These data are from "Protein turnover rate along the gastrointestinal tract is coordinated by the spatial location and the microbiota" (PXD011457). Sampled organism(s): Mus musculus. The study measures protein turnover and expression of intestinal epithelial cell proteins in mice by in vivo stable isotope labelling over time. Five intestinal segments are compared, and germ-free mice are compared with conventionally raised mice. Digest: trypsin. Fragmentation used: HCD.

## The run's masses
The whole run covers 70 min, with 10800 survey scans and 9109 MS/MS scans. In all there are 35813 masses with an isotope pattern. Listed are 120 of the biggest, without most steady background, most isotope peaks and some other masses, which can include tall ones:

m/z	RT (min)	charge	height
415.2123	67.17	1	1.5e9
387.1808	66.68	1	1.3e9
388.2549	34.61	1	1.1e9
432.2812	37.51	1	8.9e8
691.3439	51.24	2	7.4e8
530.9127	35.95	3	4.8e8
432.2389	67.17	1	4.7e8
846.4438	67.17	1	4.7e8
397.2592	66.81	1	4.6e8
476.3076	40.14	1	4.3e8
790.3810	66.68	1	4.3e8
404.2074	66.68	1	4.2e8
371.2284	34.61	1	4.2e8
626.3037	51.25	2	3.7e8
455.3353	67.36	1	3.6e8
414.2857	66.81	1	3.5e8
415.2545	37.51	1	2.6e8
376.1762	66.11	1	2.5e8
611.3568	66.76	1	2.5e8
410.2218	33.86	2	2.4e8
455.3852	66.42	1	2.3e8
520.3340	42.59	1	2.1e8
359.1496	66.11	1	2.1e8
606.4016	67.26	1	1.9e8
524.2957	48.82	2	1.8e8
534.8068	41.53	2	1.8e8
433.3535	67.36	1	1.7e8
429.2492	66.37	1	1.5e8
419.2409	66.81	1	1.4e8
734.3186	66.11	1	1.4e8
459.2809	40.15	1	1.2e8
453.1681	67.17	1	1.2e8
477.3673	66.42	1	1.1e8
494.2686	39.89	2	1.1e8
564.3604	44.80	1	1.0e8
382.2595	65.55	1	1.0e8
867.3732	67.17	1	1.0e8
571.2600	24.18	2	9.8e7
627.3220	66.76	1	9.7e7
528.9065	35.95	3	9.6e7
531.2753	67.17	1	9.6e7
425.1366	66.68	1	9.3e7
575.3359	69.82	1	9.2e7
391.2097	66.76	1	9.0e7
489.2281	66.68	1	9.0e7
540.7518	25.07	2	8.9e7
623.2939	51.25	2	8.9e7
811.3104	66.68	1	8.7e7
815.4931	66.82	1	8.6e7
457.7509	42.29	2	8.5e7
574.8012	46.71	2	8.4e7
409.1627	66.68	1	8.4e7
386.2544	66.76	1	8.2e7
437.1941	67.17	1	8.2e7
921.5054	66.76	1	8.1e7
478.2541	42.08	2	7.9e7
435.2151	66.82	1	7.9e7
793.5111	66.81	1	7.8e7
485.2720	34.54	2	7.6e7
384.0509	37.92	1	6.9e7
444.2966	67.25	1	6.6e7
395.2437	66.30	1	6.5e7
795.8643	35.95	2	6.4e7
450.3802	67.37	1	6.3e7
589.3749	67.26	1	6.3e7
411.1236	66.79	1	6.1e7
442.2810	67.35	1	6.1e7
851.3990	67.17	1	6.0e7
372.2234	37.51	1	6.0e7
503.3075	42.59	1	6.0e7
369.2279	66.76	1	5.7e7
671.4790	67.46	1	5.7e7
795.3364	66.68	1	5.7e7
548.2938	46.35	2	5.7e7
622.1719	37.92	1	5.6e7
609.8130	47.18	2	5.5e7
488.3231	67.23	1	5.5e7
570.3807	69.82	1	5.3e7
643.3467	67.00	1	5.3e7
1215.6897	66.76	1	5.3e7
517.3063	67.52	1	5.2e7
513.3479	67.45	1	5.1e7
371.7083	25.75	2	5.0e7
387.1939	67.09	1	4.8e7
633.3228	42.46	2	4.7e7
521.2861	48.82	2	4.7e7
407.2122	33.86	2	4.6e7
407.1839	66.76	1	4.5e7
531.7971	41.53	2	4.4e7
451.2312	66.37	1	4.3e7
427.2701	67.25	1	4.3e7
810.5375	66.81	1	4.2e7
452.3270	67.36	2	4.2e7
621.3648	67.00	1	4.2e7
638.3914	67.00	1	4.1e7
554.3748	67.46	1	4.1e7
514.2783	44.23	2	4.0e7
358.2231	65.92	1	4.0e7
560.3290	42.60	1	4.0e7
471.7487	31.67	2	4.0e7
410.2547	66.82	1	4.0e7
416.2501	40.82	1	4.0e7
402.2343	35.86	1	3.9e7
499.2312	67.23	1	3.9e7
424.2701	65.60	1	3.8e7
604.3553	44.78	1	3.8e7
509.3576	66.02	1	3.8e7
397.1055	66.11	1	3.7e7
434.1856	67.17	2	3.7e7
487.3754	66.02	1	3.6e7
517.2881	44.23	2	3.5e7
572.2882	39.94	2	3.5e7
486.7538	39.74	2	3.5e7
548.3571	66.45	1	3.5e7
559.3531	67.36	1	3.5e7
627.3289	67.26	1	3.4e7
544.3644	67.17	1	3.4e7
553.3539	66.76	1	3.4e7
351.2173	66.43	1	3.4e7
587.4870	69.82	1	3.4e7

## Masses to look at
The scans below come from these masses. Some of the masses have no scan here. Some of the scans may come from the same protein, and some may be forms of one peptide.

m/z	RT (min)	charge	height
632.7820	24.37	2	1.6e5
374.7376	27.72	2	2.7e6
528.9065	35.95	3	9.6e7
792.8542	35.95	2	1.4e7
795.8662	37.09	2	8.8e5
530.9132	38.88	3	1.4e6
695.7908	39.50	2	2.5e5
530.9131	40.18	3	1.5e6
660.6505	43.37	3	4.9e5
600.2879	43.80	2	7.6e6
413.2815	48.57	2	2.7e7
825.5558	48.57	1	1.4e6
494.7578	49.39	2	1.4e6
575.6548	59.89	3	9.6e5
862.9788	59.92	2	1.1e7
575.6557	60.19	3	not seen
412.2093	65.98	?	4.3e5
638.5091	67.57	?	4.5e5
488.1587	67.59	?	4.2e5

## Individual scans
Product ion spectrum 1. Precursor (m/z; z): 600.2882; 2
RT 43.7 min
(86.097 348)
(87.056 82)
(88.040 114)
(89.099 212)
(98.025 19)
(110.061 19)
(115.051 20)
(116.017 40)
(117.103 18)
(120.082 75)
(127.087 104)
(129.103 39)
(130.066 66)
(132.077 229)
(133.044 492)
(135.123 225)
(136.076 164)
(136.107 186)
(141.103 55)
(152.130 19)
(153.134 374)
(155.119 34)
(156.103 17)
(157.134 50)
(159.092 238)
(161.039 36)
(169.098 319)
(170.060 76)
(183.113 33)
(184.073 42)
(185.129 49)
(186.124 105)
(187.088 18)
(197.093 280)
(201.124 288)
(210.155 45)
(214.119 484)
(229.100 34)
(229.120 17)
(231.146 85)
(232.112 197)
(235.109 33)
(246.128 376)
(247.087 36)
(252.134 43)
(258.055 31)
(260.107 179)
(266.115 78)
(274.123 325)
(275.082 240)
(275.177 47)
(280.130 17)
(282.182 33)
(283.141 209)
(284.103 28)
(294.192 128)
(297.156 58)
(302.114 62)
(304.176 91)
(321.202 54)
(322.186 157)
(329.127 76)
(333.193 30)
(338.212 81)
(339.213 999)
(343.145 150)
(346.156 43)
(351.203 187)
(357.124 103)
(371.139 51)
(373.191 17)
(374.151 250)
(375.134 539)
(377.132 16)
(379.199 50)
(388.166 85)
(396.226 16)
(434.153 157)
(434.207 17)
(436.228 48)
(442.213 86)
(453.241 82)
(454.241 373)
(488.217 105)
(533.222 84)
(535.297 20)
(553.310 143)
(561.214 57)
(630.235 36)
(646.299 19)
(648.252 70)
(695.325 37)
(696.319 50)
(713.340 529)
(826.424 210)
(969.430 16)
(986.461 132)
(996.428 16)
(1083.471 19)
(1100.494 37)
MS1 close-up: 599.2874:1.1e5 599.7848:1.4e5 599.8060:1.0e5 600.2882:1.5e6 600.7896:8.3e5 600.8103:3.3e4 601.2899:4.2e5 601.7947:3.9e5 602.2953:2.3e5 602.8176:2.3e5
Shortlist: {"VNC(+57.02)IC(+57.02)VDWK(+6.02)": "99%"}
Marked peaks:
339.213	y2
375.134	int. C(+57.02)VD
713.340	y5
133.044	imm C(cam)
214.119	b2
246.128	int. C(+57.02)I-CO
153.134	y1
454.241	y3
86.097	imm L/I
274.123	int. C(+57.02)I
197.093	b2-NH3
374.151	b3
275.082	int. NC(+57.02)
159.092	imm W
135.123	y1-H2O
826.424	y6
232.112	int. C(+57.02)V-CO
136.107	y1-NH3
260.107	int. C(+57.02)V
322.186	y2-NH3
434.153	int. C(+57.02)IC(+57.02)
553.310	y4
986.461	y7
88.040	imm D
186.124	a2
488.217	int. IC(+57.02)VD
357.124	b3-NH3
388.166	int. NC(+57.02)I
533.222	int. C(+57.02)IC(+57.02)V
87.056	imm N
302.114	int. DW
561.214	int. C(+57.02)VDW
321.202	y2-H2O
696.319	y5-NH3
436.228	y3-H2O
346.156	a3
1100.494	y8
695.325	y5-H2O
630.235	b5-NH3
247.087	int. NC(+57.02)-CO
535.297	y4-H2O
1083.471	y8-NH3
373.191	int. IC(+57.02)V
969.430	y7-NH3

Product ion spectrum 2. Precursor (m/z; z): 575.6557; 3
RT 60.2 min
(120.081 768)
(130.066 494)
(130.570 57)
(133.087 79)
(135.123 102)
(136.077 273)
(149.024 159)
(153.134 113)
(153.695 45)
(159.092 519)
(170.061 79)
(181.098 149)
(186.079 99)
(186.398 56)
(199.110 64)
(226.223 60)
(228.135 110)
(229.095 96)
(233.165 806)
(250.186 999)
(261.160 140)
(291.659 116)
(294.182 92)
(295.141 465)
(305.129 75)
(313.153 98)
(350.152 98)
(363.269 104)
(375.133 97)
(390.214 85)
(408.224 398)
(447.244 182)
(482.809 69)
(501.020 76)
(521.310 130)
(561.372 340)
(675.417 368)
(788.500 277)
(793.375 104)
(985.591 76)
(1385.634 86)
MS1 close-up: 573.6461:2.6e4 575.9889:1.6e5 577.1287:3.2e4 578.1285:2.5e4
Shortlist: {"FIWYNNVINPTLPK(+6.02)": "99%"}
Marked peaks:
250.186	y2
233.165	a2
120.081	imm F
159.092	imm W
295.141	int. NPT-H2O
675.417	y6
561.372	y5
788.500	y7
136.077	imm Y
447.244	b3
181.098	int. PT-H2O
261.160	b2
153.134	y1
228.135	int. IN
363.269	y3
135.123	y1-H2O
313.153	int. NPT
350.152	int. WY
229.095	int. NN
199.110	int. PT

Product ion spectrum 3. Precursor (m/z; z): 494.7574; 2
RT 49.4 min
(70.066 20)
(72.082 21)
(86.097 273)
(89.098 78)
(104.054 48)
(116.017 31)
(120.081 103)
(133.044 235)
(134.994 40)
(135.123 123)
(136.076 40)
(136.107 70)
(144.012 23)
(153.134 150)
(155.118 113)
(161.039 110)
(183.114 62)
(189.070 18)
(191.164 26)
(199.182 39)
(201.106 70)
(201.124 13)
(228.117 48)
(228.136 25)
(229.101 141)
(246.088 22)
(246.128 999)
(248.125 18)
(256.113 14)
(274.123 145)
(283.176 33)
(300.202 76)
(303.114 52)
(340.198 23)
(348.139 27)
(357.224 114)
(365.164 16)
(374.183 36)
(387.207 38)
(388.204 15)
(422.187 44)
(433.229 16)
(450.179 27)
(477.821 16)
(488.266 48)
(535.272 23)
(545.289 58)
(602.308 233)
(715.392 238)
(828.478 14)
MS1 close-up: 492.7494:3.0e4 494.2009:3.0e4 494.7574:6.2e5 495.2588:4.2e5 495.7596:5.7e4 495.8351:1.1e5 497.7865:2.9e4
Shortlist: {"C(+57.02)LLGGMGFK(+6.02)": "99%"}
Marked peaks:
246.128	a2
86.097	imm L/I
715.392	y7
133.044	a1
602.308	y6
153.134	y1
274.123	b2
135.123	y1-H2O
357.224	y3
120.081	imm F
300.202	y2
136.107	y1-NH3
545.289	y5
303.114	int. GGMG
104.054	imm M
488.266	y4
387.207	b3
283.176	y2-NH3
228.136	int. LGG
340.198	y3-NH3
189.070	int. GM
256.113	b2-H2O
828.478	y8

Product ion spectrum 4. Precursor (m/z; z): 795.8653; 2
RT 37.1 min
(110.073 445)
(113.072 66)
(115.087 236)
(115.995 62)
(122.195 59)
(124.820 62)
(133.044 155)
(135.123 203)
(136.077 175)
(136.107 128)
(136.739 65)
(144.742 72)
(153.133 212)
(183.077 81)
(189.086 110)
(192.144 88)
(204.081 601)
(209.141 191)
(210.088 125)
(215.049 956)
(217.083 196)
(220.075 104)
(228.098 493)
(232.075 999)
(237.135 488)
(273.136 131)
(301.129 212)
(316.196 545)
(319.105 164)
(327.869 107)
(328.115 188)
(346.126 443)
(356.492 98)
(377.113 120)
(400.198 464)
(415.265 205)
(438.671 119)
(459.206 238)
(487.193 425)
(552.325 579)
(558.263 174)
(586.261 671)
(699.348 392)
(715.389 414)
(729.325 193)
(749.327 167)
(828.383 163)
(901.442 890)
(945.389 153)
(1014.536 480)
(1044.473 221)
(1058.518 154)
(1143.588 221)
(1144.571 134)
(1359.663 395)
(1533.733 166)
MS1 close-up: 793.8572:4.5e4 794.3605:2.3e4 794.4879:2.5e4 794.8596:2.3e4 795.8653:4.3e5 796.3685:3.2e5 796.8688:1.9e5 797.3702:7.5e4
Shortlist: {"AC(+57.02)SEELGEYHVYK(+6.02)": "99%"}
Marked peaks:
232.075	b2
204.081	a2
552.325	y4
316.196	y2
237.135	int. HV
1014.536	y8
400.198	int. YHV
110.073	imm H
346.126	int. SEE
487.193	int. GEYH
715.389	y5
1359.663	y11
1143.588	y9
301.129	int. YH
153.133	y1
415.265	y3
135.123	y1-H2O
217.083	int. SE
209.141	int. HV-CO
328.115	int. SEE-H2O
136.077	imm Y
319.105	b3
133.044	imm C(cam)
273.136	int. YH-CO
136.107	y1-NH3
377.113	int. C(+57.02)SE
189.086	int. SE-CO

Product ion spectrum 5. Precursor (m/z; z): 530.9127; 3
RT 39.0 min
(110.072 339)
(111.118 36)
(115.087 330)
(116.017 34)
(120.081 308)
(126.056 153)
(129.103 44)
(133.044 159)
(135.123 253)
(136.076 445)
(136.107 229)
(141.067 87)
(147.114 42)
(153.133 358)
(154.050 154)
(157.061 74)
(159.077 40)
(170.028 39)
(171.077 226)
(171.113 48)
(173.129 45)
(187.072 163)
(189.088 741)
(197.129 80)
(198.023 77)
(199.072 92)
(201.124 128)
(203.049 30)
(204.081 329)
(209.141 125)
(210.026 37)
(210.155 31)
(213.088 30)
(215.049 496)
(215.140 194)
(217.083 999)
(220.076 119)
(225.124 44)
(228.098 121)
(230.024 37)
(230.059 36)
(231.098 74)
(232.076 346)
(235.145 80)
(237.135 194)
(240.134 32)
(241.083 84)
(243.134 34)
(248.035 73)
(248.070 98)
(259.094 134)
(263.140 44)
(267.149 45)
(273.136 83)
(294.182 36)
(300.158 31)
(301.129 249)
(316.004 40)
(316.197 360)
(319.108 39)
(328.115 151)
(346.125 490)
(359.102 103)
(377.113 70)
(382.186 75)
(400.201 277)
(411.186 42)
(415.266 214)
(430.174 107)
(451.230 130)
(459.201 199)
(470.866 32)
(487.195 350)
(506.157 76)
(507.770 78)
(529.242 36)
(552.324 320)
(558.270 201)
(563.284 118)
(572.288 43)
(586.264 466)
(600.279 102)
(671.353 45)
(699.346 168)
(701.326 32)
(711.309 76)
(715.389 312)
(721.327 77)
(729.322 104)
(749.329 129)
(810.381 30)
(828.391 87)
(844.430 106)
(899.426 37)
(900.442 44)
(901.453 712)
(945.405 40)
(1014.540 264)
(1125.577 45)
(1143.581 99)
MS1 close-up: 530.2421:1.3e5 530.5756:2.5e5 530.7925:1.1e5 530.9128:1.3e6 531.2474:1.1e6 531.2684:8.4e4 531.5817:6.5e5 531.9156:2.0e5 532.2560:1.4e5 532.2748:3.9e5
Same neutral mass as scan 4, in a different charge state, but 2 min later. The peaks in common include that scan's b3, y1, y2, y3, y4, y5, y8 and y9.
Shortlist: {"AC(+57.02)SEELGEYHVYK(+6.02)": "99%"}
Marked peaks:
901.453	y7
346.125	int. SEE
136.076	imm Y
316.197	y2
153.133	y1
487.195	int. GEYH
232.076	b2
110.072	imm H
204.081	a2
552.324	y4
715.389	y5
400.201	int. YHV
1014.540	y8
135.123	y1-H2O
136.107	y1-NH3
415.266	y3
133.044	imm C(cam)
328.115	int. SEE-H2O
451.230	y7 2+
563.284	y9-H2O 2+
430.174	int. EYH
844.430	y6
359.102	int. C(+57.02)SE-H2O
1143.581	y9
507.770	y8 2+
506.157	int. C(+57.02)SEE
377.113	int. C(+57.02)SE
1125.577	y9-H2O
572.288	y9 2+
319.108	b3
529.242	int. EYHV
300.158	int. ELG

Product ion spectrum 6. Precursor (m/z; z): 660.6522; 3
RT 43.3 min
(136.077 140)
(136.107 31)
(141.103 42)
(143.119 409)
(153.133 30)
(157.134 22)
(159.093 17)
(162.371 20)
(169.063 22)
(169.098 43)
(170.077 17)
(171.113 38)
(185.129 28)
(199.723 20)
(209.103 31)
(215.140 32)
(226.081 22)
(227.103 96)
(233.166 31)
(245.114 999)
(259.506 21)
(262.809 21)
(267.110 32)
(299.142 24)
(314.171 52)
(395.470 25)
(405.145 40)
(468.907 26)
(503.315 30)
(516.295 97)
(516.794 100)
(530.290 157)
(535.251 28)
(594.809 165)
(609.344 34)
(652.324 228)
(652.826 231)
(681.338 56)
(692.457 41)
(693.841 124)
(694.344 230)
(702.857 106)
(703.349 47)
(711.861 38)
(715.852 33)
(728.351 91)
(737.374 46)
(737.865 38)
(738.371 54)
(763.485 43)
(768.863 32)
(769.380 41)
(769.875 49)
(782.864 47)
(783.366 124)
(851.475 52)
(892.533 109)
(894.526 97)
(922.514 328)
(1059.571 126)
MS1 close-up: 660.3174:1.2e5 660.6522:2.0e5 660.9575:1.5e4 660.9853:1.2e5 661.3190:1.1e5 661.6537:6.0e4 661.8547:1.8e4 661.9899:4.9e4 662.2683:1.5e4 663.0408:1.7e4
Shortlist: {"GIPAGNLRELAHEDTC(+57.02)PE picked at isotope +1": "60%"}
Marked peaks:
245.114	y2
143.119	a2
783.366	y13-H2O 2+
227.103	y2-H2O
314.171	int. ELA
737.374	b14 2+
405.145	y3
171.113	b2
609.344	int. PAGNLR

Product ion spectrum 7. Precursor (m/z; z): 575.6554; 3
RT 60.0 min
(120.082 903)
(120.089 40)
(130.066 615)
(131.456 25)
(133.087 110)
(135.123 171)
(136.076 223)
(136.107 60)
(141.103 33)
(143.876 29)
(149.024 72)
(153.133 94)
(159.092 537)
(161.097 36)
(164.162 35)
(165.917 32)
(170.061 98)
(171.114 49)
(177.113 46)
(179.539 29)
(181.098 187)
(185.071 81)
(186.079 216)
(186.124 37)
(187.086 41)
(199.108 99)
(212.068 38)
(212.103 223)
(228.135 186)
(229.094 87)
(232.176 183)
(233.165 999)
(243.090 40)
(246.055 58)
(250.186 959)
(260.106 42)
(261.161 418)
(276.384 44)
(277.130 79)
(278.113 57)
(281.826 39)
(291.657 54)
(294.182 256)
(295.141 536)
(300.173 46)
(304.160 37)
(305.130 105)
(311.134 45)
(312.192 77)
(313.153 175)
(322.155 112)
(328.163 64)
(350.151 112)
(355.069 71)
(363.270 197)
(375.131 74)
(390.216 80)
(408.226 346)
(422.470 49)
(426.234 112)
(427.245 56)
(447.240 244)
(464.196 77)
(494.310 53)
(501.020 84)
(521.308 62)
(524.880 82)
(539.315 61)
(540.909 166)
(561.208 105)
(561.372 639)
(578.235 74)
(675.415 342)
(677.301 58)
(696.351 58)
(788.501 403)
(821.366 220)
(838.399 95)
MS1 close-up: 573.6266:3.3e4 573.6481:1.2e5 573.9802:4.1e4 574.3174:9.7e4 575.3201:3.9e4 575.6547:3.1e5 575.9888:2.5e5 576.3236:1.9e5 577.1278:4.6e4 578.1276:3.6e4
Same precursor as scan 2 and at about the same time. The peaks in common include scan 2's b2, b3, y1, y2, y3, y5, y6 and y7.
Shortlist: {"FIWYNNVINPTLPK(+6.02)": "99%"}
Marked peaks:
233.165	a2
250.186	y2
120.082	imm F
561.372	y5
159.092	imm W
295.141	int. NPT-H2O
261.161	b2
788.501	y7
675.415	y6
294.182	int. PTL-H2O
447.240	b3
136.076	imm Y
212.103	int. NP
821.366	b6-NH3
363.270	y3
181.098	int. PT-H2O
228.135	int. IN
232.176	y2-H2O
313.153	int. NPT
135.123	y1-H2O
350.151	int. WY
322.155	int. WY-CO
426.234	int. INPT
199.108	int. PT
153.133	y1
229.094	int. NN
312.192	int. PTL
464.196	int. WYN
578.235	int. WYNN
328.163	int. NNV
136.107	y1-NH3
278.113	int. YN
171.114	int. PT-CO
300.173	int. IW

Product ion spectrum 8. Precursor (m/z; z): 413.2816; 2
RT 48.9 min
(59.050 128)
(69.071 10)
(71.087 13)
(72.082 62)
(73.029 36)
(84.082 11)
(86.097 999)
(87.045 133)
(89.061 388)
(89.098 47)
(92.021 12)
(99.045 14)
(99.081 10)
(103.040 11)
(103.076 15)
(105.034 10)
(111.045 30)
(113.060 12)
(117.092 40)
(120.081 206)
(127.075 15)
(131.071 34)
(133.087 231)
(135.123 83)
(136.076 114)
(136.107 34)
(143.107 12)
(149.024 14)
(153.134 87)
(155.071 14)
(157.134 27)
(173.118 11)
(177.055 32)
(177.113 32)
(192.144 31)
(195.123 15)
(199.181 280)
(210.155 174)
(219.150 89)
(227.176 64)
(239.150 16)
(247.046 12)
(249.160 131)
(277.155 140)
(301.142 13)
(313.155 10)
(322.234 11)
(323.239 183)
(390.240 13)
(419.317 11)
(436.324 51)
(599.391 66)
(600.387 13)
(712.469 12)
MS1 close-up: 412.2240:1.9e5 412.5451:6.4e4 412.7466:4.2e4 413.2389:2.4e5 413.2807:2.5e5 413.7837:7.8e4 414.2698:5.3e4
Shortlist: {"LLYILGK(+6.02)": "99%"}
Marked peaks:
86.097	imm L/I
199.181	a2
323.239	y3
210.155	y2
277.155	int. LY
249.160	int. LY-CO
136.076	imm Y
153.134	y1
135.123	y1-H2O
599.391	y5
227.176	b2
436.324	y4
136.107	y1-NH3
192.144	y2-H2O
390.240	b3
712.469	y6

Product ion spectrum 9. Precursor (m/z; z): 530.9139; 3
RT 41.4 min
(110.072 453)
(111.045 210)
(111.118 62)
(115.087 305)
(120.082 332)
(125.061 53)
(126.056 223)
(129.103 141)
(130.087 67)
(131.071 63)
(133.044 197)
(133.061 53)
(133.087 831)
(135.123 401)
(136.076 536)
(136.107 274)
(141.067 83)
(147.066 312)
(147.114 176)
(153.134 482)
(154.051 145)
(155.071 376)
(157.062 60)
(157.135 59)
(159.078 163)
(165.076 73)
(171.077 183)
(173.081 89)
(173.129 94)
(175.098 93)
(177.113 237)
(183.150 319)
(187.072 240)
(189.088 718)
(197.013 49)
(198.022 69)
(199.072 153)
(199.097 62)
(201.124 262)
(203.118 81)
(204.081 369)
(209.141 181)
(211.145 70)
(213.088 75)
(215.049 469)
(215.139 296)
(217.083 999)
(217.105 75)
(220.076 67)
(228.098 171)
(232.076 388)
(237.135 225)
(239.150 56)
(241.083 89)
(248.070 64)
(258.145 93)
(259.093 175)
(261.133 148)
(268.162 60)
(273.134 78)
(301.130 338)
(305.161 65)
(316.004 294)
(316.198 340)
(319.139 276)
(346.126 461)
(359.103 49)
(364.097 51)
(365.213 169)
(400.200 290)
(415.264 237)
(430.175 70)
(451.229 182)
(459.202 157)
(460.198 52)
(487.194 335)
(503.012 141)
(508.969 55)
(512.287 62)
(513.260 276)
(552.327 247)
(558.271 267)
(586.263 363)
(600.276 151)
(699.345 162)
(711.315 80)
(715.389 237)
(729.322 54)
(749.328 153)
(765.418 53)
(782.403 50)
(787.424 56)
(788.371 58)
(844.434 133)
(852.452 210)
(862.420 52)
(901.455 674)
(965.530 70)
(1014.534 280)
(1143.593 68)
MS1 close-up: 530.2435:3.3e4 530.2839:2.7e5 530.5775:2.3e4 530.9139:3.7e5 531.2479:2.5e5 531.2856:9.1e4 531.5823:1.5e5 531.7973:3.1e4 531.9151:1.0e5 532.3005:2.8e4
Same precursor as scan 5, but 2 min later. Shared peaks include that scan's y3, y4, y5, y6, y7, y7 2+, y8 and y9.
Shortlist: {"AC(+57.02)SEELGEYHVYK(+6.02)": "99%"}
Marked peaks:
901.455	y7
136.076	imm Y
153.134	y1
346.126	int. SEE
110.072	imm H
135.123	y1-H2O
232.076	b2
204.081	a2
316.198	y2
487.194	int. GEYH
400.200	int. YHV
1014.534	y8
136.107	y1-NH3
552.327	y4
415.264	y3
715.389	y5
133.044	imm C(cam)
451.229	y7 2+
844.434	y6
430.175	int. EYH
1143.593	y9

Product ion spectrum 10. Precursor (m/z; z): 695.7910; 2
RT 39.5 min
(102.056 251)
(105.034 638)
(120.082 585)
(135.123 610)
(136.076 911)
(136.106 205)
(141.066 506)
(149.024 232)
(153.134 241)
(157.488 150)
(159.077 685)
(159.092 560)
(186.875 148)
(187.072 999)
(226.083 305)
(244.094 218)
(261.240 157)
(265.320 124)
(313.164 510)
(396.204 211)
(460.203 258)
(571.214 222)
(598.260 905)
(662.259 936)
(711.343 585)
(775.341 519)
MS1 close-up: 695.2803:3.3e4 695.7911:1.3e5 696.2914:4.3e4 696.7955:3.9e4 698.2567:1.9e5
Shortlist: {"GEENWLSDM(+15.99)C(+57.02)K(+6.02)": "99%"}
Marked peaks:
187.072	b2
662.259	y5
598.260	y5-CH4SO
159.077	a2
135.123	y1-H2O
711.343	y6-CH4SO
159.092	imm W
775.341	y6
313.164	y2
226.083	int. EN-H2O
460.203	y3
102.056	imm E
153.134	y1
244.094	int. EN
396.204	y3-CH4SO
136.106	y1-NH3

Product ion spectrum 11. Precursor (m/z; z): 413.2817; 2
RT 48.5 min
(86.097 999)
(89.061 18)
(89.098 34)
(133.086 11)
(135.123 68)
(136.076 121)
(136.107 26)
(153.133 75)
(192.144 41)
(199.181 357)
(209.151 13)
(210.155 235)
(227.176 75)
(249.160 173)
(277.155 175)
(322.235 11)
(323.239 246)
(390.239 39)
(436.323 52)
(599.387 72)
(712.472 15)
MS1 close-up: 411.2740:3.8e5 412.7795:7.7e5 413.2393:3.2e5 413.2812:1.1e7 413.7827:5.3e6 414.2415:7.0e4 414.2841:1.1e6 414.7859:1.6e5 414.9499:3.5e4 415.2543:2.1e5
The same precursor as scan 8 and at about the same time. Recurring here: that scan's b2, b3, y1, y2, y3, y4, y5 and y6.
Shortlist: {"LLYILGK(+6.02)": "99%"}
Marked peaks:
86.097	imm L/I
199.181	a2
323.239	y3
210.155	y2
277.155	int. LY
249.160	int. LY-CO
136.076	imm Y
227.176	b2
153.133	y1
599.387	y5
135.123	y1-H2O
436.323	y4
192.144	y2-H2O
390.239	b3
136.107	y1-NH3
712.472	y6

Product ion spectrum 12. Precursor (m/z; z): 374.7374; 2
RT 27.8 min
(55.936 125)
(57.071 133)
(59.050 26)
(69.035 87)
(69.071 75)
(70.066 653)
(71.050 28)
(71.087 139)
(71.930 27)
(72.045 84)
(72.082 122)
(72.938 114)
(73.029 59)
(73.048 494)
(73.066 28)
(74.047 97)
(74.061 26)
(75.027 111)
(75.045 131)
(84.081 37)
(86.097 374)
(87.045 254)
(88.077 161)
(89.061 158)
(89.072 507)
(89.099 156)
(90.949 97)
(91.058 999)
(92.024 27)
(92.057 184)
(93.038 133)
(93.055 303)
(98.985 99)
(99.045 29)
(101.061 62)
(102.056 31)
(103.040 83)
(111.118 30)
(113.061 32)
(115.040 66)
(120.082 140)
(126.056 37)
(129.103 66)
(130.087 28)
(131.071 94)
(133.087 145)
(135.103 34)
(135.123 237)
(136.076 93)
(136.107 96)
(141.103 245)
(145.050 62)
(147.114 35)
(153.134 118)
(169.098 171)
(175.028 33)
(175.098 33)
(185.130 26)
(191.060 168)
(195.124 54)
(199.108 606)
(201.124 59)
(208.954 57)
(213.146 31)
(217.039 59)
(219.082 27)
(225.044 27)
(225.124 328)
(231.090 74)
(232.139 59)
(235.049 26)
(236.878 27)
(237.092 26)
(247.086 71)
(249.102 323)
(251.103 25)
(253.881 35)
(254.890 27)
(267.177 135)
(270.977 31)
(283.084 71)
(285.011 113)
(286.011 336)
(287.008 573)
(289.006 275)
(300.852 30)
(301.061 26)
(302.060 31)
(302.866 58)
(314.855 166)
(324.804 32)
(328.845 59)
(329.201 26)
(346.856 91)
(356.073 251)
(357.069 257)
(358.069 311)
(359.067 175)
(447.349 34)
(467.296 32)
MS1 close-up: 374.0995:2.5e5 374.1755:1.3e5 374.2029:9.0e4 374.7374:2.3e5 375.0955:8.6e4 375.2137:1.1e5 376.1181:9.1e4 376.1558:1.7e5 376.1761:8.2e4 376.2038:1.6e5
Shortlist: none found

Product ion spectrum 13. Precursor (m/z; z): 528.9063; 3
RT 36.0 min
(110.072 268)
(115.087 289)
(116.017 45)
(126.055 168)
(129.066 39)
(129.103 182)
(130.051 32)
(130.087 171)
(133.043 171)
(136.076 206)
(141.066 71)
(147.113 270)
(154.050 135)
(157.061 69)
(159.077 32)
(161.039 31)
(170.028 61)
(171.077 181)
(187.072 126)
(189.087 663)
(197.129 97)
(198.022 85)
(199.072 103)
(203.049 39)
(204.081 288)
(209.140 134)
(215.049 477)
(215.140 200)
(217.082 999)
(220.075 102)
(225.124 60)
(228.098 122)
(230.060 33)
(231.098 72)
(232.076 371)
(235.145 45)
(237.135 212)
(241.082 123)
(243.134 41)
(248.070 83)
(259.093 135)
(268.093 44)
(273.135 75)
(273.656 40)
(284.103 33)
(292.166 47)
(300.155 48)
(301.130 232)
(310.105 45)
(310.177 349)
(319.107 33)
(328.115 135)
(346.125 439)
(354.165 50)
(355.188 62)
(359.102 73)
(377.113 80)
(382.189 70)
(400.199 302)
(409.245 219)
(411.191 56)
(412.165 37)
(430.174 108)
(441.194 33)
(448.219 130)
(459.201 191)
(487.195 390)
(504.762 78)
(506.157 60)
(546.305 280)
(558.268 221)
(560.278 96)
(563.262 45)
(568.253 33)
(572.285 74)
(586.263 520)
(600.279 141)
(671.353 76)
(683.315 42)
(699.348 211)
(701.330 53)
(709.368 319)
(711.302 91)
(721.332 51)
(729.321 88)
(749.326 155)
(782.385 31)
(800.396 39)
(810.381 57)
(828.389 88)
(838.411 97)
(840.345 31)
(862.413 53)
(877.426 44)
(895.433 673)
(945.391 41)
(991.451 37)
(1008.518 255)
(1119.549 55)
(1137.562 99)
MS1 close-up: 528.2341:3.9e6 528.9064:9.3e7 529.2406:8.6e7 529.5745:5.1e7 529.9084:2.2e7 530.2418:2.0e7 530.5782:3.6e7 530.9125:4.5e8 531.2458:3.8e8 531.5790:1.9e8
Against scan 4, the neutral mass is about 6.02 Da lighter. Shared peaks include scan 4's b2 and b3. Moved by the same mass: scan 4's y1 to 147.113, y2 to 310.177, y3 to 409.245, y4 to 546.305, y5 to 709.368.
Shortlist: {"AC(+57.02)SEELGEYHVYK": "99%"}
Marked peaks:
895.433	y7
346.125	int. SEE
487.195	int. GEYH
232.076	b2
310.177	y2
709.368	y5
400.199	int. YHV
204.081	a2
546.305	y4
147.113	y1
110.072	imm H
1008.518	y8
409.245	y3
136.076	imm Y
129.103	y1-H2O
133.043	imm C(cam)
130.087	y1-NH3
328.115	int. SEE-H2O
448.219	y7 2+
430.174	int. EYH
1137.562	y9
838.411	y6
560.278	y9-H2O 2+
377.113	int. C(+57.02)SE
504.762	y8 2+
359.102	int. C(+57.02)SE-H2O
355.188	y5 2+
506.157	int. C(+57.02)SEE
411.191	y6-NH3 2+
1119.549	y9-H2O
300.155	int. ELG
292.166	y2-H2O
563.262	int. YHVY
877.426	y7-H2O
273.656	y4 2+
412.165	int. EYH-H2O
319.107	b3

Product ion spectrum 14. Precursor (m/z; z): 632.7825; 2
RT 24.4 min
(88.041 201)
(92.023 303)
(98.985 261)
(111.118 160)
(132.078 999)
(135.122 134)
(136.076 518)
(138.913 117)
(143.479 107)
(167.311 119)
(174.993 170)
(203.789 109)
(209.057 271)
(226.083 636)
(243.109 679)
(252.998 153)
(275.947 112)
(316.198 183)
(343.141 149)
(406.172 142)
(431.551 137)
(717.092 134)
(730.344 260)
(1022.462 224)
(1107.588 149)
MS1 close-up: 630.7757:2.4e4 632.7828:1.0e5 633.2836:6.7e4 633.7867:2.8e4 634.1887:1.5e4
Shortlist: {"NQYEGENNYK(+6.02)": "80%"}
Marked peaks:
243.109	b2
226.083	b2-NH3
136.076	imm Y
730.344	y6
1022.462	y8
316.198	y2
406.172	b3
135.122	y1-H2O

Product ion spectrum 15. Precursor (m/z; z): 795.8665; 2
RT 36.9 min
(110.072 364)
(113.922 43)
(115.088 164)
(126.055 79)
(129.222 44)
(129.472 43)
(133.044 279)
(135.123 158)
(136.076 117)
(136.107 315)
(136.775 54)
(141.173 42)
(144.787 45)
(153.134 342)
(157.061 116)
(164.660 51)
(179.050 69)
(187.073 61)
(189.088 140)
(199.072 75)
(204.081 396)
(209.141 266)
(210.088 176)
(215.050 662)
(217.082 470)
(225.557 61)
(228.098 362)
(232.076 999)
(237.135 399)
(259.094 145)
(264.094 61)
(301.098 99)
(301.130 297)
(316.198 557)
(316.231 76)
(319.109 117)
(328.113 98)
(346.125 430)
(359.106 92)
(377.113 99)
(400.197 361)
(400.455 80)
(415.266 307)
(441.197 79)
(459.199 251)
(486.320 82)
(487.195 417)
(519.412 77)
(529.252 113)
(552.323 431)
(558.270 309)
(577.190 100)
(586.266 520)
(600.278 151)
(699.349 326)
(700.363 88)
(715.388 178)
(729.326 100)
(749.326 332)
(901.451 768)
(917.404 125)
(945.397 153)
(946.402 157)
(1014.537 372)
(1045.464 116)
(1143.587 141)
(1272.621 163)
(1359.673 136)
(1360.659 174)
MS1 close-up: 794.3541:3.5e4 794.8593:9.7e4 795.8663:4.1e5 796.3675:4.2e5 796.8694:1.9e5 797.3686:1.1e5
Same neutral mass as scan 9, in a different charge state, but 4 min earlier. Shared peaks include scan 9's y1, y2, y3, y4, y5, y7, y8 and y9.
Shortlist: {"AC(+57.02)SEELGEYHVYK(+6.02)": "99%"}
Marked peaks:
232.076	b2
901.451	y7
316.198	y2
552.323	y4
346.125	int. SEE
487.195	int. GEYH
204.081	a2
1014.537	y8
110.072	imm H
400.197	int. YHV
153.134	y1
136.107	y1-NH3
415.266	y3
133.044	imm C(cam)
715.388	y5
1272.621	y10
135.123	y1-H2O
1143.587	y9
1359.673	y11
319.109	b3
136.076	imm Y
577.190	b5
301.098	b3-H2O
377.113	int. C(+57.02)SE
328.113	int. SEE-H2O
359.106	int. C(+57.02)SE-H2O

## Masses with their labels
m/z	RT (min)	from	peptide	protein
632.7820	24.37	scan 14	NQYEGENNYK(+6.02) (uncertain)	Obp1b, if the peptide is right
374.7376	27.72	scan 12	not assigned	-
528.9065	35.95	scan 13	AC(+57.02)SEELGEYHVYK	Gp2
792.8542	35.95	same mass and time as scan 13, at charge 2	AC(+57.02)SEELGEYHVYK	Gp2
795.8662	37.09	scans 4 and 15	AC(+57.02)SEELGEYHVYK(+6.02)	Gp2
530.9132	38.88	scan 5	AC(+57.02)SEELGEYHVYK(+6.02)	Gp2
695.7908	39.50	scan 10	GEENWLSDM(+15.99)C(+57.02)K(+6.02)	Pnlip
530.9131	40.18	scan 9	AC(+57.02)SEELGEYHVYK(+6.02)	Gp2
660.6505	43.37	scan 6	GIPAGNLRELAHEDTC(+57.02)PE picked at isotope +1 (uncertain)	Obp1b, if the peptide is right
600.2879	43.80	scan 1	VNC(+57.02)IC(+57.02)VDWK(+6.02)	Pnlip (or a close relative)
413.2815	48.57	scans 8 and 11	LLYILGK(+6.02)	Obp1b
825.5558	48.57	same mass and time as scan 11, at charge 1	LLYILGK(+6.02)	Obp1b
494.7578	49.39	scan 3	C(+57.02)LLGGMGFK(+6.02)	Gp2
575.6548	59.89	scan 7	FIWYNNVINPTLPK(+6.02)	Pnlip
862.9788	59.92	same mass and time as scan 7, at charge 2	FIWYNNVINPTLPK(+6.02)	Pnlip
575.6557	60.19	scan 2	FIWYNNVINPTLPK(+6.02)	Pnlip
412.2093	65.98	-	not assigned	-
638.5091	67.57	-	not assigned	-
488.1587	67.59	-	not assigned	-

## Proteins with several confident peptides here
- Scans 1, 2, 7 and 10: 3 peptides of Pancreatic triacylglycerol lipase (Pnlip, Q6P8U6). These scans cover residues 98-108, 116-124 and 417-430 of its 465 residues. 1 of the peptides could also come from a close relative.
- Scans 3, 4, 5, 9, 13 and 15: 2 peptides of Pancreatic secretory granule membrane major glycoprotein GP2 (Gp2, Q9D733). These scans cover residues 150-162 and 235-243 of its 531 residues.